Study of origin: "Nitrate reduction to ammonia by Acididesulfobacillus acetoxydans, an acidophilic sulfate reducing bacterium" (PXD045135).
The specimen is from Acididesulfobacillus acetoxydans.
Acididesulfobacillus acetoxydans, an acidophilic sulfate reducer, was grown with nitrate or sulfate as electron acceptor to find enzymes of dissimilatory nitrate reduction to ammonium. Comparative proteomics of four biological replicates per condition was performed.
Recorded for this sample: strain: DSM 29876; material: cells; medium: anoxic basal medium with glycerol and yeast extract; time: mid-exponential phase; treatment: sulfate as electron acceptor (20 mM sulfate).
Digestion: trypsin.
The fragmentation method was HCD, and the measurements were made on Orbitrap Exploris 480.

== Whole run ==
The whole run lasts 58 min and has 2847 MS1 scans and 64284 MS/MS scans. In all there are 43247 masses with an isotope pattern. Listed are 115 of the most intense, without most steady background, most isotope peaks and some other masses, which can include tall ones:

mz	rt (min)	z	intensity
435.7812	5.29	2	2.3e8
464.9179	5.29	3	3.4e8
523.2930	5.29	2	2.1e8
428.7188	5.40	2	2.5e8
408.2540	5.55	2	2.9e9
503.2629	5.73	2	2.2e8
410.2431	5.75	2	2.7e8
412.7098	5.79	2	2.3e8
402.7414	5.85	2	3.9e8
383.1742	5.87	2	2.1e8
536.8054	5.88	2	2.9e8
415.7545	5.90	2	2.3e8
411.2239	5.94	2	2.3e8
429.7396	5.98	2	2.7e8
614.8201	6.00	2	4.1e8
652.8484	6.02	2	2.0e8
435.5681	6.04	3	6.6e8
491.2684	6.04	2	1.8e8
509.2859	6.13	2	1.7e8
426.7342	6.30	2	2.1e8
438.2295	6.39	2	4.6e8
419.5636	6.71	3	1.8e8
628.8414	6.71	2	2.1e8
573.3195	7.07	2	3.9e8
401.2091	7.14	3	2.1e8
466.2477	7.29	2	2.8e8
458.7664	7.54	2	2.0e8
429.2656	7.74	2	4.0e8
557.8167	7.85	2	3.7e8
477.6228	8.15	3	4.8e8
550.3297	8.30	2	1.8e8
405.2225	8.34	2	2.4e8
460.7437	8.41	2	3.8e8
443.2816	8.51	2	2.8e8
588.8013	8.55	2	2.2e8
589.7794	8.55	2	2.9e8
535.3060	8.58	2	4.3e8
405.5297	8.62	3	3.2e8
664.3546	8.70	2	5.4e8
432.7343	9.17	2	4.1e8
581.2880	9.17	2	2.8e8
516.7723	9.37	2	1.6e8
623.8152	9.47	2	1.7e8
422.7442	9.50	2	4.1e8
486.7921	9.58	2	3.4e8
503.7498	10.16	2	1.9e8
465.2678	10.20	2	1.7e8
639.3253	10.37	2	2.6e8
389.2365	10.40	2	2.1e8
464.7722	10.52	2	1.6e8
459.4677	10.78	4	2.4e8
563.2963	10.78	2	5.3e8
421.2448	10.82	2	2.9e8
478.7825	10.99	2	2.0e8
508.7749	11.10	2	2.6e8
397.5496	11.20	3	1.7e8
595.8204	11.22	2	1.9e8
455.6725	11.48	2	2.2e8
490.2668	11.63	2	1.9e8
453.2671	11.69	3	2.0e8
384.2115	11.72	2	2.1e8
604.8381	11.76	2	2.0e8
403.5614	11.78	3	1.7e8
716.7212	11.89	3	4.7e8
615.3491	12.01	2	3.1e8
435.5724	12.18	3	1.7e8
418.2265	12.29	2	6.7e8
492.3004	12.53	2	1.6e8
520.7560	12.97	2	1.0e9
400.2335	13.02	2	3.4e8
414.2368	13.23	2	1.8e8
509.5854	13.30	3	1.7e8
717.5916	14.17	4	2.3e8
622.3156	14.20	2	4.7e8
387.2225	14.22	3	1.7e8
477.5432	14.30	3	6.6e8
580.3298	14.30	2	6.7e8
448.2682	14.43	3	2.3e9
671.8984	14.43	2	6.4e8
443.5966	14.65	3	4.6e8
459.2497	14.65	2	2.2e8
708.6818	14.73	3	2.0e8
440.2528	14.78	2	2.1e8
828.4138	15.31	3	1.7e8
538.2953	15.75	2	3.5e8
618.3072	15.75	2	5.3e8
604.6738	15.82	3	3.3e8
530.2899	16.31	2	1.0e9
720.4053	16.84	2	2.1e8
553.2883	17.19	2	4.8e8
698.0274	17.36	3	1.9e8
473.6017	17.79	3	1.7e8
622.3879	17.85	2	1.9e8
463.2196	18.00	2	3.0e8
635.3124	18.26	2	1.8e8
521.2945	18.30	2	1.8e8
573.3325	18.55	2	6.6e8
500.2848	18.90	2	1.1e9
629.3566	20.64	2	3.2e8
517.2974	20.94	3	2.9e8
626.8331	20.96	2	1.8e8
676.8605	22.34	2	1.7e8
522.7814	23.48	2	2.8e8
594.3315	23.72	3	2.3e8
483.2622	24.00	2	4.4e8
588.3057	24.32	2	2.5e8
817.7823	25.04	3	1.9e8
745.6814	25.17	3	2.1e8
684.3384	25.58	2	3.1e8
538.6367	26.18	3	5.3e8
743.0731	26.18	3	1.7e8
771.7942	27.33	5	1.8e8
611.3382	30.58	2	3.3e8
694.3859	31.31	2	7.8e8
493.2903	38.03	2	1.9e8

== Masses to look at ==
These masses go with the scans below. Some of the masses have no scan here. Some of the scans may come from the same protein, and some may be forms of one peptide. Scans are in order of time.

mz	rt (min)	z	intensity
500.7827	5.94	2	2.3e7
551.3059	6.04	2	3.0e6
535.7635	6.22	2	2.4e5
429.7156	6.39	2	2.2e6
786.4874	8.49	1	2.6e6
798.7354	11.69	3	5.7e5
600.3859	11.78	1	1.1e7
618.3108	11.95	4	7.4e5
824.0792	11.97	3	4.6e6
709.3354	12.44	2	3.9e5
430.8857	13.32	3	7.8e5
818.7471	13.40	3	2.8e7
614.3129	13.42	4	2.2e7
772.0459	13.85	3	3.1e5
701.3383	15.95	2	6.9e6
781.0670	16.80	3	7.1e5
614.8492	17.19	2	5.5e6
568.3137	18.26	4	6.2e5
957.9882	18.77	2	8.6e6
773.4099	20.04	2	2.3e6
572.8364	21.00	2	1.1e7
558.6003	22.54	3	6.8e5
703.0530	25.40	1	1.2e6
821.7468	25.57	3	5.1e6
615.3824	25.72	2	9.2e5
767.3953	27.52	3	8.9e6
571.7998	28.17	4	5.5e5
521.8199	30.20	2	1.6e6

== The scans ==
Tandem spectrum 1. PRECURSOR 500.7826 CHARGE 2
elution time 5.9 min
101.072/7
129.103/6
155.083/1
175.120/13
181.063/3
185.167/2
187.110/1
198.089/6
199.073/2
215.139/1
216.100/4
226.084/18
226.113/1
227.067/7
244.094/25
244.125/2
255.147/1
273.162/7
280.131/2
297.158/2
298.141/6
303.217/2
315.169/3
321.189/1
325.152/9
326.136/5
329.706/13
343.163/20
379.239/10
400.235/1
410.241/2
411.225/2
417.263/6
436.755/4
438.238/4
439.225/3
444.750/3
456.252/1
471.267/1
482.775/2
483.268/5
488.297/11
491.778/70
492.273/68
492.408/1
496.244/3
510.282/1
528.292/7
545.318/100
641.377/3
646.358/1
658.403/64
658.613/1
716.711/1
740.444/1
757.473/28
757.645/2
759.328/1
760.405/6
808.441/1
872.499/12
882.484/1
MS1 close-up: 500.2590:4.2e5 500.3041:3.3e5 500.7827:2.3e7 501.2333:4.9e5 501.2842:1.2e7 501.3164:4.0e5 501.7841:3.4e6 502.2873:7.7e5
Possible peptides:
#1 QDVLGANKR (very high, 99%)
From: Glycoside hydrolase superfamily (DEACI_0510, A0A8S0XAI4)
Peak annotations:
  101.072 a1
  175.120 y1
  216.100 a2
  226.084 b2-H2O
  227.067 b2-NH3
  244.094 b2
  273.162 y5++
  303.217 y2
  315.169 a3
  321.189 y6-NH3++
  325.152 b3-H2O
  326.136 b3-NH3
  329.706 y6++
  343.163 b3
  379.239 y7++
  400.235 y3-NH3
  417.263 y3
  436.755 y8++
  438.238 b4-H2O
  439.225 b4-NH3
  456.252 b4
  471.267 y4-NH3
  488.297 y4
  491.778 p-H2O++
  492.273 p-NH3++
  496.244 b5-NH3
  528.292 y5-NH3
  545.318 y5
  641.377 y6-NH3
  658.403 y6
  740.444 y7-NH3
  757.473 y7
  808.441 b8-H2O
  872.499 y8

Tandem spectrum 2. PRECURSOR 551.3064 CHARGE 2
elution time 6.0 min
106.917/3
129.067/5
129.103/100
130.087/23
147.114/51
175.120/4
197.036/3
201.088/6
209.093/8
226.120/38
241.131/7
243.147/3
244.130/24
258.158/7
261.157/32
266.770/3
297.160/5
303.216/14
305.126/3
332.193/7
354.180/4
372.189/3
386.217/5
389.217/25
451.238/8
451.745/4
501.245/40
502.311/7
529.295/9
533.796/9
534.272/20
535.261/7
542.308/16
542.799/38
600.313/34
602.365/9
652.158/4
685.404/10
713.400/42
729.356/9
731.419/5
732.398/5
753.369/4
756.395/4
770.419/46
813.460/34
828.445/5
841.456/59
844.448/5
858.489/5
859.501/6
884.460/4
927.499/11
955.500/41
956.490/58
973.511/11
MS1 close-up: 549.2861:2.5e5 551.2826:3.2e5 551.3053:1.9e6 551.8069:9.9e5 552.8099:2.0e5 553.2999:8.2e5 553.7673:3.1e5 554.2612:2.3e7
Possible peptides:
#1 TRQDVLGANK (very high, 99%)
From: Glycoside hydrolase superfamily (DEACI_0510, A0A8S0XAI4)
Peak annotations:
  129.067 internal-GA
  129.103 y1-H2O
  130.087 y1-NH3
  147.114 y1
  241.131 b2-NH3
  243.147 y2-H2O
  244.130 y2-NH3
  258.158 b2
  261.157 y2
  332.193 y3
  372.189 y4-NH3
  386.217 b3
  389.217 y4
  501.245 b4
  542.799 p-NH3++
  600.313 b5
  685.404 a6
  713.400 b6
  770.419 b7
  813.460 a8
  841.456 b8
  844.448 y8
  955.500 b9

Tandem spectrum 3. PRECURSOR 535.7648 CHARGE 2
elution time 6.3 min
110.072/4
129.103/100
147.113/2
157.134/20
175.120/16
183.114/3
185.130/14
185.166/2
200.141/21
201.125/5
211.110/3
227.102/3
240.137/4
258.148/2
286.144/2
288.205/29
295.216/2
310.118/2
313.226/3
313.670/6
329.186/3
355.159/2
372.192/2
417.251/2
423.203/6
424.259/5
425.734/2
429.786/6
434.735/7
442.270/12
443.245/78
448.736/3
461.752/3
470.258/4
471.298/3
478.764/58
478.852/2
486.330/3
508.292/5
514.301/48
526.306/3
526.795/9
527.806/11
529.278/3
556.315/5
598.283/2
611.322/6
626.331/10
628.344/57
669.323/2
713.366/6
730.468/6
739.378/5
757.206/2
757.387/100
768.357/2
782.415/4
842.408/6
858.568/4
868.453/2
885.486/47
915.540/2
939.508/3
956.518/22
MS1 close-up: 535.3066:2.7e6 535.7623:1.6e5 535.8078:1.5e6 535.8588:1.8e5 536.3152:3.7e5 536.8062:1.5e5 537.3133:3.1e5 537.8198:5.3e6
Possible peptides:
#1 EVESPPAGER (high, 90%)
From: RNA pseudouridylate synthase (DEACI_0152, A0A8S0WHQ4)
Peak annotations:
  175.120 y1
  201.125 a2
  211.110 b2-H2O
  313.670 y6++
  529.278 y5
  626.331 y6
  713.366 y7
  842.408 y8
Probably mixed in: IAKENPELR (2+), giving b2 185.130, y2 288.205, b3 313.226, y3 417.251, b4 442.270, y4 514.301, b5 556.315, y5 628.344, y6 757.387, b7 782.415, y7 885.486

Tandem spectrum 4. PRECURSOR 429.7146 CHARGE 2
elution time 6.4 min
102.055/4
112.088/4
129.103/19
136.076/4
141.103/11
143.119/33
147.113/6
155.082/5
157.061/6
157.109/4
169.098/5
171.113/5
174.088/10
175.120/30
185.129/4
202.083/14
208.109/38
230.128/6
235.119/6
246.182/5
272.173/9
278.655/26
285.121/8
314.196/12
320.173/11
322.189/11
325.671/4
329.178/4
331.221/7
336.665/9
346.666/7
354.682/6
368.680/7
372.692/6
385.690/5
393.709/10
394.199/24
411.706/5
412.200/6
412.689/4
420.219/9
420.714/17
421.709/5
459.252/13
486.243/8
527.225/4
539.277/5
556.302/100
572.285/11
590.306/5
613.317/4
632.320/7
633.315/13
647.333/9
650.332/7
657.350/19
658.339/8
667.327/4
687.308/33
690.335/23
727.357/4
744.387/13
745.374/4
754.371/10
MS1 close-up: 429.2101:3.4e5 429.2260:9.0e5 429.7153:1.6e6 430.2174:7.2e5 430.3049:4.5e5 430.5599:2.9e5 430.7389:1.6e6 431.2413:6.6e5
Possible peptides:
#1 NSTPHFR (very high, 99%)
From: ATP phosphoribosyltransferase regulatory subunit (hisZ, A0A8S0VXX7)
Peak annotations:
  112.088 imm(R-NH3)
  157.109 y1-H2O
  174.088 a2
  175.120 y1
  202.083 b2
  278.655 y4++
  285.121 b3-H2O
  320.173 y5-H2O++
  322.189 y2
  329.178 y5++
  372.692 y6++
  420.714 p-H2O++
  459.252 y3
  539.277 y4-NH3
  556.302 y4
  657.350 y5
  727.357 y6-NH3
  744.387 y6

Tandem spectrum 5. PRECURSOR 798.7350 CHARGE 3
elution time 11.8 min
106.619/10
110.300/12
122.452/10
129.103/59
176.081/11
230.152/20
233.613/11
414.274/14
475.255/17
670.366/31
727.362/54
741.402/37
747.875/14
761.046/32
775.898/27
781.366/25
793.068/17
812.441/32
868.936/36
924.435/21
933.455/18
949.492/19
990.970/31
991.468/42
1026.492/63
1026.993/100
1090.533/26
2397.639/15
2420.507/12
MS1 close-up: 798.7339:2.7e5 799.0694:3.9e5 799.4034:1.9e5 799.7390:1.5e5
Possible peptides:
#1 LTKADEWGASEKEHAAAAQGPAR (high, 90%)
From: RNA pseudouridylate synthase (DEACI_0152, A0A8S0WHQ4)
Peak annotations:
  230.152 internal-TK
  414.274 b4
  475.255 y10++
  670.366 y7
  727.362 y21+++
  741.402 y8
  761.046 y22+++
  775.898 y16++
  793.068 p-NH3+++
  812.441 y9
  868.936 y17++
  924.435 y18-H2O++
  933.455 y18++
  949.492 y10
  990.970 y19++
  991.468 y19++ 13C
  1026.492 b20++
  1026.993 b20++ 13C
  1090.533 y21++

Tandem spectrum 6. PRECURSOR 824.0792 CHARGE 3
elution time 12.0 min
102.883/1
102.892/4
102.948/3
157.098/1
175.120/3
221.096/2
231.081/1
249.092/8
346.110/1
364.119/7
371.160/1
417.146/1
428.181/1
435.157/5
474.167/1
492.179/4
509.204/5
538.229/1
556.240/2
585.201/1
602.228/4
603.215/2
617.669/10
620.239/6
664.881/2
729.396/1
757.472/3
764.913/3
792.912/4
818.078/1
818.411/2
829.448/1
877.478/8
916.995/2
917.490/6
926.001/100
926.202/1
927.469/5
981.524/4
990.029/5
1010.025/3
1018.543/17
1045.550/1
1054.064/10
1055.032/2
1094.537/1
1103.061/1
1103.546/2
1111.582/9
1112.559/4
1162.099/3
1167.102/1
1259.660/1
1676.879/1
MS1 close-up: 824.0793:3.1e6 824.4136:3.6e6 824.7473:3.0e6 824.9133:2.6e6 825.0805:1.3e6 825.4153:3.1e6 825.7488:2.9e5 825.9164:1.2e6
Possible peptides:
#1 M(ox)TDAGQPPQAEATRQDVLGANKR (very high, 99%)
From: Glycoside hydrolase superfamily (DEACI_0510, A0A8S0XAI4)
Peak annotations:
  175.120 y1
  221.096 a2
  231.081 b2-H2O
  249.092 b2
  346.110 b3-H2O
  364.119 b3
  371.160 b4-CH4SO
  417.146 b4-H2O
  428.181 b5-CH4SO
  435.157 b4
  474.167 b5-H2O
  492.179 b5
  556.240 b6-CH4SO
  602.228 b6-H2O
  603.215 b6-NH3
  620.239 b6
  664.881 y12++
  729.396 y13++
  757.472 y7
  764.913 y14++
  818.078 p-H2O+++
  818.411 p-NH3+++
  877.478 y16++
  916.995 y17-H2O++
  917.490 y17-NH3++
  926.001 y17++
  981.524 y18-NH3++
  990.029 y18++
  1010.025 y19-NH3++
  1018.543 y19++
  1045.550 y20-NH3++
  1054.064 y20++
  1103.061 y21-NH3++
  1111.582 y21++
  1162.099 y22++

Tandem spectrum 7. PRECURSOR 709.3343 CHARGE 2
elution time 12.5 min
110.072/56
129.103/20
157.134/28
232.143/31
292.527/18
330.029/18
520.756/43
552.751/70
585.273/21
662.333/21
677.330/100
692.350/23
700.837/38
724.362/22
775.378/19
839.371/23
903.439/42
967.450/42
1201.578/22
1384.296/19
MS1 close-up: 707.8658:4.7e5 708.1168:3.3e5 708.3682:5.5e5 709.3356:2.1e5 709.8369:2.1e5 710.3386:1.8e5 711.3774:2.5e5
Possible peptides:
#1 ALEHQDTLMM(ox)GR (low, 50%)
#2 ALEHQDTLM(ox)MGR (low, 40%)
The fragments leave the site open.
From: Adenylosuccinate lyase (DEACI_1631, A0A8S0W2T4)
Peak annotations under the best match:
  110.072 imm(H)
  157.134 a2
  232.143 y2
  520.756 y9-CH4SO++
  552.751 y9++
  700.837 p-NH3++
  724.362 y6
  839.371 y7
  903.439 y8-CH4SO
  967.450 y8

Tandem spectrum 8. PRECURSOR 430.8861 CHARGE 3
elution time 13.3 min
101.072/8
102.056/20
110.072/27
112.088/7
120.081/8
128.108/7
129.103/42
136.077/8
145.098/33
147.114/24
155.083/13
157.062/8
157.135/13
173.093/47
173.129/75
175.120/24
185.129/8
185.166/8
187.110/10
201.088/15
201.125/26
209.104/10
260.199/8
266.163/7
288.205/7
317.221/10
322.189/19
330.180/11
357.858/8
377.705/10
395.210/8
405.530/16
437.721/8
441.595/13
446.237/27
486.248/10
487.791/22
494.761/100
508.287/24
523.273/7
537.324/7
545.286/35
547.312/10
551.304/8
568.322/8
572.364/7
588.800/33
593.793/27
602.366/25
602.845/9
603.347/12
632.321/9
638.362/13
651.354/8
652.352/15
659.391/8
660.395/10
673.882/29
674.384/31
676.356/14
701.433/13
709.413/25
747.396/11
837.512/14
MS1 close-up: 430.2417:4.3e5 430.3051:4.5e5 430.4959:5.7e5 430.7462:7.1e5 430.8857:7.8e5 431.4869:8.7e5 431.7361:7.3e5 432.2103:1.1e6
Compared with scan 4, this peptide measures about 432.22 Da heavier. Recurring here: scan 4's y1 and y2. Moved by the same mass, divided by the ion's charge: scan 4's y4++ to 494.761 (y7++ here), y5++ to 545.286 (y8++ here), y6++ to 588.800 (y9++ here).
Possible peptides:
#1 NSTPHFREFR (very high, 99%)
From: ATP phosphoribosyltransferase regulatory subunit (hisZ, A0A8S0VXX7)
Peak annotations:
  102.056 imm(E)
  110.072 imm(H)
  112.088 imm(R-NH3)
  120.081 imm(F)
  175.120 y1
  322.189 y2
  330.180 y7+++
  377.705 y5++
  437.721 y6-NH3++
  446.237 y6++
  486.248 y7-NH3++
  494.761 y7++
  545.286 y8++
  588.800 y9++

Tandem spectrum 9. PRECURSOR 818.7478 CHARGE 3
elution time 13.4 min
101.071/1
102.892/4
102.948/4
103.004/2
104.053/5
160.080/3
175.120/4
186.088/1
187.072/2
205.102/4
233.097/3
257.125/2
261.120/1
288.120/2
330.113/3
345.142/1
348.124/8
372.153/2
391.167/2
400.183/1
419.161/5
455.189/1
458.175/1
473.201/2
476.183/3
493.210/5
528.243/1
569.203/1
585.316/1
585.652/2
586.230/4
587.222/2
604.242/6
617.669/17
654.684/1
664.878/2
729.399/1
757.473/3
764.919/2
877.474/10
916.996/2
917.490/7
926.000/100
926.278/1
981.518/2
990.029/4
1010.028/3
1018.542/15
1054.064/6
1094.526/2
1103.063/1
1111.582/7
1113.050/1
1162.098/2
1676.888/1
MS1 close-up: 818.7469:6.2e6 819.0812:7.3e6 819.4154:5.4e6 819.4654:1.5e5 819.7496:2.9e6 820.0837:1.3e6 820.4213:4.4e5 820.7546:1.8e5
Compared with scan 6, this peptide measures about 15.99 Da lighter. Recurring here: scan 6's y14++, y16++, y17++, y18++, y19++, y20++, y21++ and y22++. Shifted by that mass: scan 6's b2 to 233.097, b3 to 348.124, b4 to 419.161, b5 to 476.183, b6 to 604.242.
Possible peptides:
#1 MTDAGQPPQAEATRQDVLGANKR (very high, 99%)
From: Glycoside hydrolase superfamily (DEACI_0510, A0A8S0XAI4)
Peak annotations:
  101.071 imm(Q)
  104.053 imm(M)
  175.120 y1
  186.088 internal-GQ
  187.072 internal-DA
  205.102 a2
  233.097 b2
  257.125 internal-AGQ
  288.120 internal-TDA
  330.113 b3-H2O
  345.142 internal-TDAG
  348.124 b3
  372.153 internal-DAGQ
  391.167 a4
  400.183 internal-QAEA
  419.161 b4
  458.175 b5-H2O
  476.183 b5
  586.230 b6-H2O
  587.222 b6-NH3
  604.242 b6
  664.878 y12++
  729.399 y13++
  757.473 y7
  764.919 y14++
  877.474 y16++
  916.996 y17-H2O++
  917.490 y17-NH3++
  926.000 y17++
  981.518 y18-NH3++
  990.029 y18++
  1010.028 y19-NH3++
  1018.542 y19++
  1054.064 y20++
  1103.063 y21-NH3++
  1111.582 y21++
  1162.098 y22++

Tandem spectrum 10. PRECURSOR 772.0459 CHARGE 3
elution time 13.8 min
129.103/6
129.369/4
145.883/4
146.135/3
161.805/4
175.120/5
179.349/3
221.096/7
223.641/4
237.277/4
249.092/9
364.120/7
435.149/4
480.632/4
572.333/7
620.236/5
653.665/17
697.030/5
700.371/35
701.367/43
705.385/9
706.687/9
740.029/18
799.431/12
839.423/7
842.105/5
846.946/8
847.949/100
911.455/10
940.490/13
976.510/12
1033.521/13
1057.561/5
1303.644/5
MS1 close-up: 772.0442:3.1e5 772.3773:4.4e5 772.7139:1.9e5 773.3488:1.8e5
Relative to scan 6, the neutral mass is about 156.10 Da lighter. The peaks in common include scan 6's b2, b3 and b6. Moved by the same mass, divided by the ion's charge: that scan's y16++ to 799.431 (y15++ here), y17++ to 847.949 (y16++ here), y19++ to 940.490 (y18++ here), y21++ to 1033.521 (y20++ here).
Possible peptides:
#1 M(ox)TDAGQPPQAEATRQDVLGANK (low, 60%)
From: Glycoside hydrolase superfamily (DEACI_0510, A0A8S0XAI4), if the peptide is right
Peak annotations:
  129.103 y1-H2O
  221.096 a2
  249.092 b2
  364.120 b3
  620.236 b6
  799.431 y15++
  847.949 y16++
  940.490 y18++
  1033.521 y20++

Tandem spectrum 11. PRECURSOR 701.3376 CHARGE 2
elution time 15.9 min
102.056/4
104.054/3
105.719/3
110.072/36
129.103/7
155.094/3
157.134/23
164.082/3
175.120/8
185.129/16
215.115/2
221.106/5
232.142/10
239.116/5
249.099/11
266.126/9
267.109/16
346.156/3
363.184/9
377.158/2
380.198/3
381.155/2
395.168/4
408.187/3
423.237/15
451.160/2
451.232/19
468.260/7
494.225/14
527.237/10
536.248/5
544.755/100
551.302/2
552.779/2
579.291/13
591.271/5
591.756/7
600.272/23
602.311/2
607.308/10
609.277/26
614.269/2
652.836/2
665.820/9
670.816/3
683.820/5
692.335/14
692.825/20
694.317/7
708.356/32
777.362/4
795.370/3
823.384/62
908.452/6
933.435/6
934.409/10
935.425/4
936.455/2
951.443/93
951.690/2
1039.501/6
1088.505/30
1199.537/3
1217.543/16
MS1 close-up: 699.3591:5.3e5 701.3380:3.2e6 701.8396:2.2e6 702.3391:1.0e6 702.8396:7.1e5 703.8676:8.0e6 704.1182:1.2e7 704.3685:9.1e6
Possible peptides:
#1 ALEHQDTLMMGR (very high, 99%)
From: Adenylosuccinate lyase (DEACI_1631, A0A8S0W2T4)
Peak annotations:
  102.056 imm(E)
  104.054 imm(M)
  110.072 imm(H)
  157.134 a2
  175.120 y1
  185.129 b2
  215.115 y2-NH3
  232.142 y2
  239.116 internal-EH-CO
  249.099 internal-EH-H2O
  266.126 internal-HQ
  267.109 internal-EH
  346.156 y3-NH3
  363.184 y3
  377.158 internal-EHQ-H2O
  380.198 internal-LEH
  381.155 internal-HQD
  395.168 internal-EHQ
  423.237 a4
  451.232 b4
  494.225 y4
  544.755 y9++
  579.291 b5
  600.272 y10-H2O++
  607.308 y5
  609.277 y10++
  665.820 y11++
  692.335 p-H2O++
  692.825 p-NH3++
  694.317 b6
  708.356 y6
  777.362 b7-H2O
  795.370 b7
  823.384 y7
  908.452 b8
  933.435 y8-H2O
  934.409 y8-NH3
  951.443 y8
  1039.501 b9
  1088.505 y9
  1199.537 y10-H2O
  1217.543 y10

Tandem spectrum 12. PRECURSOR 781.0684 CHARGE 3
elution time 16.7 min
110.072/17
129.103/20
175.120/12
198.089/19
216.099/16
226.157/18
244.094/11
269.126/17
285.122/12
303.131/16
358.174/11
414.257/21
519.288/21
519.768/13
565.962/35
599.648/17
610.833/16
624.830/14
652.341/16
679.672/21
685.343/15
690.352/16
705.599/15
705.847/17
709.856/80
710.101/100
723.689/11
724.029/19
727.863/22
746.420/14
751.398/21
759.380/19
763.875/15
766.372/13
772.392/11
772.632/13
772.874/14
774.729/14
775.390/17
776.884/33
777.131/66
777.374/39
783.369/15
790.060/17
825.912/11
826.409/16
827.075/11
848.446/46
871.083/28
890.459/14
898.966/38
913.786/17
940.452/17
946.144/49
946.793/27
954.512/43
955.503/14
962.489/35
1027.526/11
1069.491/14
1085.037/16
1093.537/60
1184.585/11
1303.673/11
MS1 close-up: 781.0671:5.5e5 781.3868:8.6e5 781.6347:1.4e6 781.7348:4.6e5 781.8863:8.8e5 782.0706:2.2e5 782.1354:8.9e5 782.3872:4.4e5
Possible peptides:
#1 GSSAMPHKKNPIMSENISGLSR (high, 90%)
From: Adenylosuccinate lyase (DEACI_1631, A0A8S0W2T4)
Peak annotations:
  110.072 imm(H)
  175.120 y1
  285.122 b4-H2O
  303.131 b4
  519.288 y5
  519.768 b10++
  624.830 b12++
  652.341 y12++
  690.352 b13++
  746.420 y7
  775.390 p-NH3+++
  954.512 y17++
  962.489 y9
  1093.537 y10
  1303.673 y12

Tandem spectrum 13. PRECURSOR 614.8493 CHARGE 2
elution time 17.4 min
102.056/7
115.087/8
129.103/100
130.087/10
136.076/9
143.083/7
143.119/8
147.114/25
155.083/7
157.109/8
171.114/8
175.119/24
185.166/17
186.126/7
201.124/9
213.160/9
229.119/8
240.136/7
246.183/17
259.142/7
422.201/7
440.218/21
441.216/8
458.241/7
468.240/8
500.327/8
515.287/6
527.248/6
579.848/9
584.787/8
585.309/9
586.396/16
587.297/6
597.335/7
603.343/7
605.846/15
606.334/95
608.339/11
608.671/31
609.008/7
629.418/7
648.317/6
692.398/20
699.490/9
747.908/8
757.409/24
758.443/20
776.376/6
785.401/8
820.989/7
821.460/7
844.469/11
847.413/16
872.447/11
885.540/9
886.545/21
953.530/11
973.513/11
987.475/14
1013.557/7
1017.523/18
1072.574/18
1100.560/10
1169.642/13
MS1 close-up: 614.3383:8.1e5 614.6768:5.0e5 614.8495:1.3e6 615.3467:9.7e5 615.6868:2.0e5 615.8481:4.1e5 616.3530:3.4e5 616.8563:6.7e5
Possible peptides:
#1 RVEMALGPVTR (very high, 99%)
From: ATP phosphoribosyltransferase regulatory subunit (hisZ, A0A8S0VXX7)
Peak annotations:
  102.056 imm(E)
  157.109 y1-H2O
  175.119 y1
  259.142 y2-NH3
  587.297 b5
  605.846 p-H2O++
  606.334 p-NH3++
  757.409 b7
  844.469 y8
  953.530 b9
  973.513 y9
  1072.574 y10

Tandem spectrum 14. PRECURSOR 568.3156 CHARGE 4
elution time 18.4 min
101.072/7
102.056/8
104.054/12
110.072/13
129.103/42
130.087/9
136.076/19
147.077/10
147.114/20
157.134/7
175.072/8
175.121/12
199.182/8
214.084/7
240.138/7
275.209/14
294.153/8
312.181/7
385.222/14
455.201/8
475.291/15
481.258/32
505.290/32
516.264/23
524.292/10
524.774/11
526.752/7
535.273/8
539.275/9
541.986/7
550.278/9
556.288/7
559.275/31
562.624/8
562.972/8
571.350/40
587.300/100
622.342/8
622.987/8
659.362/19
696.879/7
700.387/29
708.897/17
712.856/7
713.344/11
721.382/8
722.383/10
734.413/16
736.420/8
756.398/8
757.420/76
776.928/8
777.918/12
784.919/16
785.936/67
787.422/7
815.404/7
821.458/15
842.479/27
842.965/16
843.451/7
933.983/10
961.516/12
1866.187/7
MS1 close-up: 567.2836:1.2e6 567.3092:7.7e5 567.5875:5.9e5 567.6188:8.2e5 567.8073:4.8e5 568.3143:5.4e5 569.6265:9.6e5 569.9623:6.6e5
Possible peptides:
#1 RVEMALGPVTRTEAGNLAEKK (very high, 99%)
From: ATP phosphoribosyltransferase regulatory subunit (hisZ, A0A8S0VXX7)
Peak annotations:
  102.056 imm(E)
  104.054 imm(M)
  129.103 y1-H2O
  130.087 y1-NH3
  147.114 y1
  275.209 y2
  294.153 b5++
  385.222 b3
  475.291 y4
  505.290 y14+++
  516.264 b4
  524.292 y15+++
  571.350 y5-NH3
  587.300 b5
  659.362 y12++
  700.387 b6
  708.897 y13++
  757.420 y14++
  776.928 y15-H2O++
  784.919 b15++
  785.936 y15++
  842.479 y16++

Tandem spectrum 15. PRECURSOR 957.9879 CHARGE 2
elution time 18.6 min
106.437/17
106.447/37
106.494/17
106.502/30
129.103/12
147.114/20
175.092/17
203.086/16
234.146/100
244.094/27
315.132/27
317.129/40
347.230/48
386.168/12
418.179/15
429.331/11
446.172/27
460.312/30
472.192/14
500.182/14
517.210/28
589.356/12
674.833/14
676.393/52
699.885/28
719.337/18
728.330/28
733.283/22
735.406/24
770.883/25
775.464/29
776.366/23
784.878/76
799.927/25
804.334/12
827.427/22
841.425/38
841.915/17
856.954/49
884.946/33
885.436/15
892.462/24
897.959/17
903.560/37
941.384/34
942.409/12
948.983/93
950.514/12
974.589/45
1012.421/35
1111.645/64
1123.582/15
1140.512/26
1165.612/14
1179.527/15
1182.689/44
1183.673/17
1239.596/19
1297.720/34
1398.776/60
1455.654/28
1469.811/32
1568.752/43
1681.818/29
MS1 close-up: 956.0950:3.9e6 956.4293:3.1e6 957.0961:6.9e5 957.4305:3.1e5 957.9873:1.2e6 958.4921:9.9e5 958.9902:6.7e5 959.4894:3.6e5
Possible peptides:
#1 MANEATDAHAKVSELISK (very high, 99%)
From: Spore coat protein CotF-like (DEACI_2497, A0A8S0W3M0)
Peak annotations:
  129.103 y1-H2O
  147.114 y1
  175.092 a2
  203.086 b2
  234.146 y2
  244.094 internal-NE
  315.132 internal-ANE
  317.129 b3
  347.230 y3
  386.168 internal-ANEA
  418.179 a4
  446.172 b4
  460.312 y4
  500.182 b5-NH3
  517.210 b5
  589.356 y5
  676.393 y6
  699.885 y13++
  719.337 b14-H2O++
  728.330 b14++
  733.283 b7
  735.406 y14++
  775.464 y7
  776.366 b15-NH3++
  784.878 b15++
  799.927 y15++
  804.334 b8
  841.425 b16++
  856.954 y16++
  884.946 b17++
  892.462 y17++
  903.560 y8
  941.384 b9
  948.983 p-H2O++
  974.589 y9
  1012.421 b10
  1111.645 y10
  1140.512 b11
  1182.689 y11
  1239.596 b12
  1297.720 y12
  1398.776 y13
  1455.654 b14
  1469.811 y14
  1568.752 b15
  1681.818 b16

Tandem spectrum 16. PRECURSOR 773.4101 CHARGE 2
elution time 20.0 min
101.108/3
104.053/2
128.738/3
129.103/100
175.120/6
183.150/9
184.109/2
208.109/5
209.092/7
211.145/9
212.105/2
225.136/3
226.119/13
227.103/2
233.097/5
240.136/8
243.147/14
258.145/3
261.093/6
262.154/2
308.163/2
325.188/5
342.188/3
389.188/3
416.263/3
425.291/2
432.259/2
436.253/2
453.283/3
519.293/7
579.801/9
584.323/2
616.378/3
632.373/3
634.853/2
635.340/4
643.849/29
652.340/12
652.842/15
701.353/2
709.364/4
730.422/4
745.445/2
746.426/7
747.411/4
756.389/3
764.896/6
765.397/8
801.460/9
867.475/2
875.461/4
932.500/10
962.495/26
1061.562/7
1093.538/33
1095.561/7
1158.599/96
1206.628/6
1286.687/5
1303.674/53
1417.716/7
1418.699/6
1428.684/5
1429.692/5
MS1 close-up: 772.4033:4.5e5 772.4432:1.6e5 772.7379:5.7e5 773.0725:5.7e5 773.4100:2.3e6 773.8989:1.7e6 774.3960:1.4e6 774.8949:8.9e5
Compared with scan 12, the neutral mass is about 795.38 Da lighter. Shared peaks include scan 12's y1, y5, y7, y9, y10, y12 and y12++.
Possible peptides:
#1 KNPIMSENISGLSR (very high, 99%)
From: Adenylosuccinate lyase (DEACI_1631, A0A8S0W2T4)
Peak annotations:
  101.108 a1
  104.053 imm(M)
  175.120 y1
  225.136 b2-H2O
  226.119 b2-NH3
  240.136 internal-ISG-H2O
  243.147 b2
  258.145 internal-ISG
  262.154 y2
  325.188 internal-NPI
  342.188 internal-PIM
  425.291 a4
  432.259 y4
  436.253 b4-NH3
  453.283 b4
  519.293 y5
  584.323 b5
  632.373 y6
  652.340 y12++
  652.842 y12++ 13C
  709.364 y13++
  746.426 y7
  764.896 p-NH3++
  765.397 p-NH3++ 13C
  875.461 y8
  962.495 y9
  1093.538 y10
  1206.628 y11
  1303.674 y12
  1417.716 y13
Probably mixed in: MEKPEMANSLGAIR (2+), giving b2 261.093, b3 389.188, y4 416.263, y6 616.378, y7 730.422, y8 801.460, y9 932.500, y11 1158.599, y12 1286.687

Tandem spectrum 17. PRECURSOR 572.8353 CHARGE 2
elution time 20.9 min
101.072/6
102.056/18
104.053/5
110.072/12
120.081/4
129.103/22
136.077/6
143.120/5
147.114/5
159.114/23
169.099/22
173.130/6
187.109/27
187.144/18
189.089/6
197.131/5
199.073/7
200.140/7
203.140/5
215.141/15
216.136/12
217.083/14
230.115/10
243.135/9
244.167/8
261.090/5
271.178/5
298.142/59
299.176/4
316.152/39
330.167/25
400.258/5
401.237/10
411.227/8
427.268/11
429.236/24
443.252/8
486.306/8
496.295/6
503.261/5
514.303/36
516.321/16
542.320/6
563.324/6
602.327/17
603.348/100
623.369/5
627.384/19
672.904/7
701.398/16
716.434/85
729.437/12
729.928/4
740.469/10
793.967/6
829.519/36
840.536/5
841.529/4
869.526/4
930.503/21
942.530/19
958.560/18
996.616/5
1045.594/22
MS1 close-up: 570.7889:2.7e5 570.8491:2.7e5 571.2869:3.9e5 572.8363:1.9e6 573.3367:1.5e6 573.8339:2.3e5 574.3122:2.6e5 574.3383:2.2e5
Possible peptides:
#1 VSELISKAGGIA (very high, 99%)
From: Spore coat protein CotF-like (DEACI_2497, A0A8S0W3M0)
Peak annotations:
  102.056 imm(E)
  159.114 a2
  169.099 b2-H2O
  187.109 b2
  189.089 internal-SE-CO
  199.073 internal-SE-H2O
  200.140 internal-KA
  203.140 y2
  216.136 internal-SK
  217.083 internal-SE
  243.135 internal-EL
  298.142 b3-H2O
  316.152 b3
  330.167 internal-SEL
  400.258 internal-ISKA
  411.227 b4-H2O
  429.236 b4
  443.252 internal-SELI
  516.321 y6
  542.320 b5
  603.348 y7
  716.434 y8
  829.519 y9
  942.530 b10
  958.560 y10
  1045.594 y11
Probably mixed in: TITQVVEAAGR (2+), giving b2 215.141, y5 503.261, y6 602.327, y7 701.398, y9 930.503

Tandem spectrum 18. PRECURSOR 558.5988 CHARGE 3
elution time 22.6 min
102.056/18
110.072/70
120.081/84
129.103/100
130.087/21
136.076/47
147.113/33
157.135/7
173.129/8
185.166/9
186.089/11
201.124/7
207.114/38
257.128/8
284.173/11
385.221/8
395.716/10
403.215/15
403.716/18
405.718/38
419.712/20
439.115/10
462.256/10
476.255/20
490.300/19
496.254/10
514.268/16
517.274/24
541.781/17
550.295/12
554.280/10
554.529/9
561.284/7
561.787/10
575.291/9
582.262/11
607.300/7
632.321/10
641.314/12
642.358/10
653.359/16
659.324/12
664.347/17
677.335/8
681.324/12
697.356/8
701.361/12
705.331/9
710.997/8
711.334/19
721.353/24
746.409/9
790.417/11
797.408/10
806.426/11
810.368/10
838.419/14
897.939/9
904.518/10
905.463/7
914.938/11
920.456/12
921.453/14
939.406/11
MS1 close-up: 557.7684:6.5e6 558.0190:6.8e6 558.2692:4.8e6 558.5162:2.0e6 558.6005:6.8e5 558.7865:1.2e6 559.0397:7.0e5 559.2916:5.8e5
Possible peptides:
#1 TDVHEVEEAFGQGQK (very high, 99%)
From: Adenylosuccinate lyase (DEACI_1631, A0A8S0W2T4)
Peak annotations:
  102.056 imm(E)
  110.072 imm(H)
  120.081 imm(F)
  129.103 y1-H2O
  130.087 y1-NH3
  147.113 y1
  517.274 y5
  582.262 b5
  664.347 y6
  681.324 b6
  810.368 b7
  939.406 b8

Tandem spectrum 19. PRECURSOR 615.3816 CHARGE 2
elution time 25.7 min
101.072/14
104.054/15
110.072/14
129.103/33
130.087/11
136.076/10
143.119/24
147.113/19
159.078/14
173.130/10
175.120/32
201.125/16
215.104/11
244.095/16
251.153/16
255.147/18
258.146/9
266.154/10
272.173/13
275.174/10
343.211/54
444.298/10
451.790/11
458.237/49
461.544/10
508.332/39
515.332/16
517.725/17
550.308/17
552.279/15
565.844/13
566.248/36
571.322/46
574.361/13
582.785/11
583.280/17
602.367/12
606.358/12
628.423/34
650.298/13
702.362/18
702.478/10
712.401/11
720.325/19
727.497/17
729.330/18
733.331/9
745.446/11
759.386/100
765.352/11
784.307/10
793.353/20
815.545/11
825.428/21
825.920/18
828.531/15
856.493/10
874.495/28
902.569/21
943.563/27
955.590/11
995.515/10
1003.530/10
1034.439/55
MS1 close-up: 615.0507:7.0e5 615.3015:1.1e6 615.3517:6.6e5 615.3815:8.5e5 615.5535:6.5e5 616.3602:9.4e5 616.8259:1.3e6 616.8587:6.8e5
Possible peptides:
#1 VDLSLKSLVQK (very high, 99%)
From: Glycoside hydrolase superfamily (DEACI_0510, A0A8S0XAI4)
Peak annotations:
  101.072 imm(Q)
  129.103 y1-H2O
  130.087 y1-NH3
  147.113 y1
  215.104 b2
  258.146 y2-NH3
  275.174 y2
  451.790 y8++
  508.332 y9++
  565.844 y10++
  574.361 y5
  815.545 y7
  902.569 y8
  955.590 b9
Probably mixed in: IHDTEHWDPPATGAGIGMIDAPR (4+), giving y1 175.120, b2 251.153, y2 272.173, y3 343.211, y4 458.237, y5 571.322, y6 702.362, b6 733.331, y7 759.386, b8 1034.439

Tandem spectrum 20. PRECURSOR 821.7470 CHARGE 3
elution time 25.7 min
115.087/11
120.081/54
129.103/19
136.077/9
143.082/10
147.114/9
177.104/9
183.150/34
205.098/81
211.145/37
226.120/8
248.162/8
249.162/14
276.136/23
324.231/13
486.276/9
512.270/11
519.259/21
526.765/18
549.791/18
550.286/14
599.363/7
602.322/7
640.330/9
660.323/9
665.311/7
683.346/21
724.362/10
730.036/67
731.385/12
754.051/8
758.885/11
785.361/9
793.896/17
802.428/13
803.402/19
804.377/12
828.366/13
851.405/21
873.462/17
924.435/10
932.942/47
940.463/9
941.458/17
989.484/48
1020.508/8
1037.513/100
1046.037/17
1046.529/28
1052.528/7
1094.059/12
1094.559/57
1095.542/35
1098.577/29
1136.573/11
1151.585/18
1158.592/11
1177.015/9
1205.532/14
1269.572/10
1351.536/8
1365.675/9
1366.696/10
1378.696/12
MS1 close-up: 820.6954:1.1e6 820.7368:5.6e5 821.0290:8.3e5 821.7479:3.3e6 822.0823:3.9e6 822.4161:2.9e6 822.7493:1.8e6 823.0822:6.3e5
Possible peptides:
#1 FGAPLLYDAHNQVPHYQYTTK (very high, 99%)
From: Glycoside hydrolase superfamily (DEACI_0510, A0A8S0XAI4)
Peak annotations:
  120.081 imm(F)
  129.103 y1-H2O
  136.077 imm(Y)
  147.114 y1
  177.104 a2
  183.150 internal-PL-CO
  205.098 b2
  211.145 internal-PL
  226.120 internal-GAP
  248.162 y2
  276.136 b3
  324.231 internal-PLL
  486.276 b5
  512.270 y4
  519.259 y8++
  599.363 b6
  602.322 internal-PLLYD
  640.330 y5
  730.036 y18+++
  793.896 y13++
  803.402 y6
  851.405 y14++
  924.435 y15-NH3++
  932.942 y15++
  940.463 y7
  989.484 y16++
  1037.513 y8
  1046.037 y17++
  1094.559 y18++
  1136.573 y9
  1158.592 y20++
  1378.696 y11

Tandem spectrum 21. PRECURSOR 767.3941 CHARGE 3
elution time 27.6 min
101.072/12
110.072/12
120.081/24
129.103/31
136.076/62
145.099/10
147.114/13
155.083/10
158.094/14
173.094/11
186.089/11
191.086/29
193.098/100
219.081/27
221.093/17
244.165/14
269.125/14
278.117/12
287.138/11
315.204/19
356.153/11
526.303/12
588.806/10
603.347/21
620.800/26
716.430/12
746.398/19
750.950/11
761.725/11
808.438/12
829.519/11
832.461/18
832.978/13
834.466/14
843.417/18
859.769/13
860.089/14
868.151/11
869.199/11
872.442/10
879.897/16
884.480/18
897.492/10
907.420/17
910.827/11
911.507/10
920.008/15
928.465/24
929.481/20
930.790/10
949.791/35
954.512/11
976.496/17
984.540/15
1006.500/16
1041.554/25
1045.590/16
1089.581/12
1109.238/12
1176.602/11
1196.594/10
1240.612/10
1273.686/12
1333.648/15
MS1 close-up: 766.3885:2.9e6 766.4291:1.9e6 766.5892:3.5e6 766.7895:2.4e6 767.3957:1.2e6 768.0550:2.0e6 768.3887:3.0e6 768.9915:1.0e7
Relative to scan 17, this peptide measures about 1155.50 Da heavier. Recurring here: that scan's y7, y8, y9 and y11.
Possible peptides:
#1 M(ox)ANEATDAHAKVSELISKAGGIA (high, 90%)
From: Spore coat protein CotF-like (DEACI_2497, A0A8S0W3M0)
Peak annotations:
  110.072 imm(H)
  155.083 b2-CH4SO
  191.086 a2
  219.081 b2
  269.125 b3-CH4SO
  603.347 y7
  716.430 y8
  761.725 p-NH3+++
  829.519 y9
  884.480 y18++
  911.507 y19-NH3++
  920.008 y19++
  984.540 y20++
  1041.554 y21++
  1045.590 y11

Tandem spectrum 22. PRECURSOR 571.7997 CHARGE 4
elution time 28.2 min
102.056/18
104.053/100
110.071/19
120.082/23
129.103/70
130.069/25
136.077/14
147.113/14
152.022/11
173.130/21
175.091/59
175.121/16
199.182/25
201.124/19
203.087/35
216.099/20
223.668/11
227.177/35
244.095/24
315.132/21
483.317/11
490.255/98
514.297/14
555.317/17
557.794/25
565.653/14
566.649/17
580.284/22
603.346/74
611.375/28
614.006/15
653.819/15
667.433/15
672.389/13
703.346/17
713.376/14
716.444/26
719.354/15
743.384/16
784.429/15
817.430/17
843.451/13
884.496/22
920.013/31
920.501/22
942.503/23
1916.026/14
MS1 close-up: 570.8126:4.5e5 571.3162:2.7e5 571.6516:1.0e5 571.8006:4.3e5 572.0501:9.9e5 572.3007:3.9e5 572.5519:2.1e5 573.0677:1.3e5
Compared with scan 21, the neutral mass is about 15.99 Da lighter. Shared peaks include that scan's y7, y8, y18++ and y19++. Moved by the same mass: that scan's b2 to 203.087.
Possible peptides:
#1 MANEATDAHAKVSELISKAGGIA (high, 90%)
From: Spore coat protein CotF-like (DEACI_2497, A0A8S0W3M0)
Peak annotations:
  102.056 imm(E)
  104.053 imm(M)
  110.071 imm(H)
  175.091 a2
  203.087 b2
  315.132 internal-ANE
  514.297 y11-H2O++
  603.346 y7
  672.389 y14++
  716.444 y8
  884.496 y18++
  920.013 y19++

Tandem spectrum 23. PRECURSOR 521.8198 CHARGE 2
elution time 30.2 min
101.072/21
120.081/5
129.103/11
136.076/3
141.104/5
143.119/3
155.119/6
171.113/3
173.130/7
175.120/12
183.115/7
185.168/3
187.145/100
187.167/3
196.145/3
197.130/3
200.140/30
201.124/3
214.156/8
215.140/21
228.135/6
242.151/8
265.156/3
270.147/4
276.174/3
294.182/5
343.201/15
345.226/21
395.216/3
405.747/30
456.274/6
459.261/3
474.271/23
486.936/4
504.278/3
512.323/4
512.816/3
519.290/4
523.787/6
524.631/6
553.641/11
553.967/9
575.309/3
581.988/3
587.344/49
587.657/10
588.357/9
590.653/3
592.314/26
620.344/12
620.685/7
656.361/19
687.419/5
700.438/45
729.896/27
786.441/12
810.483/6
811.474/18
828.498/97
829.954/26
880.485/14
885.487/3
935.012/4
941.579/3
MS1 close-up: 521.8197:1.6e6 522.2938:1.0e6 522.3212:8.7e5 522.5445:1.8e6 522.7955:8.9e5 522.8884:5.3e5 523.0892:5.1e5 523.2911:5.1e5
Possible peptides:
#1 TIQLLEGLR (very high, 99%)
From: Adenylosuccinate lyase (DEACI_1631, A0A8S0W2T4)
Peak annotations:
  101.072 imm(Q)
  143.119 internal-GL-CO
  171.113 internal-GL
  175.120 y1
  187.145 a2
  197.130 b2-H2O
  214.156 internal-IQ-CO
  215.140 b2
  242.151 internal-IQ
  294.182 y5++
  343.201 b3
  345.226 y3
  405.747 y7-H2O++
  474.271 y4
  512.816 p-H2O++
  587.344 y5
  700.438 y6
  810.483 y7-H2O
  811.474 y7-NH3
  828.498 y7
  941.579 y8

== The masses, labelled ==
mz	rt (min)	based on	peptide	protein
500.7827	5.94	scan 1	QDVLGANKR	Glycoside hydrolase superfamily (A0A8S0XAI4)
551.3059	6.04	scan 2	TRQDVLGANK	Glycoside hydrolase superfamily (A0A8S0XAI4)
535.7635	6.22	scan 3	EVESPPAGER	RNA pseudouridylate synthase (A0A8S0WHQ4)
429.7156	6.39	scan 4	NSTPHFR	hisZ
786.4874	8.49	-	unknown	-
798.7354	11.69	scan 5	LTKADEWGASEKEHAAAAQGPAR	RNA pseudouridylate synthase (A0A8S0WHQ4)
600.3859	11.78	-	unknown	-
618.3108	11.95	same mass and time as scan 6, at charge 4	M(ox)TDAGQPPQAEATRQDVLGANKR	Glycoside hydrolase superfamily (A0A8S0XAI4)
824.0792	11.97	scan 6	M(ox)TDAGQPPQAEATRQDVLGANKR	Glycoside hydrolase superfamily (A0A8S0XAI4)
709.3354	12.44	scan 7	ALEHQDTLMM(ox)GR (site uncertain)	Adenylosuccinate lyase (A0A8S0W2T4)
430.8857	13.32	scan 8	NSTPHFREFR	hisZ
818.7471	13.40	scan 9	MTDAGQPPQAEATRQDVLGANKR	Glycoside hydrolase superfamily (A0A8S0XAI4)
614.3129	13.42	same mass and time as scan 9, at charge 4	MTDAGQPPQAEATRQDVLGANKR	Glycoside hydrolase superfamily (A0A8S0XAI4)
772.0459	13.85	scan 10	M(ox)TDAGQPPQAEATRQDVLGANK (uncertain)	Glycoside hydrolase superfamily (A0A8S0XAI4), if the peptide is right
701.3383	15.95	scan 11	ALEHQDTLMMGR	Adenylosuccinate lyase (A0A8S0W2T4)
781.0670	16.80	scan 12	GSSAMPHKKNPIMSENISGLSR	Adenylosuccinate lyase (A0A8S0W2T4)
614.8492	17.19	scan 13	RVEMALGPVTR	hisZ
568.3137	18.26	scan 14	RVEMALGPVTRTEAGNLAEKK	hisZ
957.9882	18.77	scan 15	MANEATDAHAKVSELISK	Spore coat protein CotF-like (A0A8S0W3M0)
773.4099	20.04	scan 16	KNPIMSENISGLSR	Adenylosuccinate lyase (A0A8S0W2T4)
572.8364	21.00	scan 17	VSELISKAGGIA	Spore coat protein CotF-like (A0A8S0W3M0)
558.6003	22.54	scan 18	TDVHEVEEAFGQGQK	Adenylosuccinate lyase (A0A8S0W2T4)
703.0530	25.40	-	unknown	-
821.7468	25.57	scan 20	FGAPLLYDAHNQVPHYQYTTK	Glycoside hydrolase superfamily (A0A8S0XAI4)
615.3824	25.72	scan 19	VDLSLKSLVQK	Glycoside hydrolase superfamily (A0A8S0XAI4)
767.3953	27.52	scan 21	M(ox)ANEATDAHAKVSELISKAGGIA	Spore coat protein CotF-like (A0A8S0W3M0)
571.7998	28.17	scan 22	MANEATDAHAKVSELISKAGGIA	Spore coat protein CotF-like (A0A8S0W3M0)
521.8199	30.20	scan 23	TIQLLEGLR	Adenylosuccinate lyase (A0A8S0W2T4)

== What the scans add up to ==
- Scans 1, 2, 6, 9, 19 and 20: 5 peptides of Glycoside hydrolase superfamily (DEACI_0510, A0A8S0XAI4). These scans cover residues 36-58, 107-117 and 306-326 of its 382 residues. Scan 10 may belong here too.
- Scans 3 and 5: 2 peptides of RNA pseudouridylate synthase (DEACI_0152, A0A8S0WHQ4). These scans cover residues 21-43 and 110-119 of its 407 residues.
- Scans 4, 8, 13 and 14: 4 peptides of ATP phosphoribosyltransferase regulatory subunit (hisZ, A0A8S0VXX7). These scans cover residues 112-121 and 354-374 of its 382 residues.
- Scans 7, 11, 12, 16, 18 and 23: 5 peptides of Adenylosuccinate lyase (DEACI_1631, A0A8S0W2T4). These scans cover residues 128-139, 246-282 and 327-335 of its 432 residues.
- Scans 15, 17, 21 and 22: 3 peptides of Spore coat protein CotF-like (DEACI_2497, A0A8S0W3M0). These scans cover residues 43-65 of its 65 residues.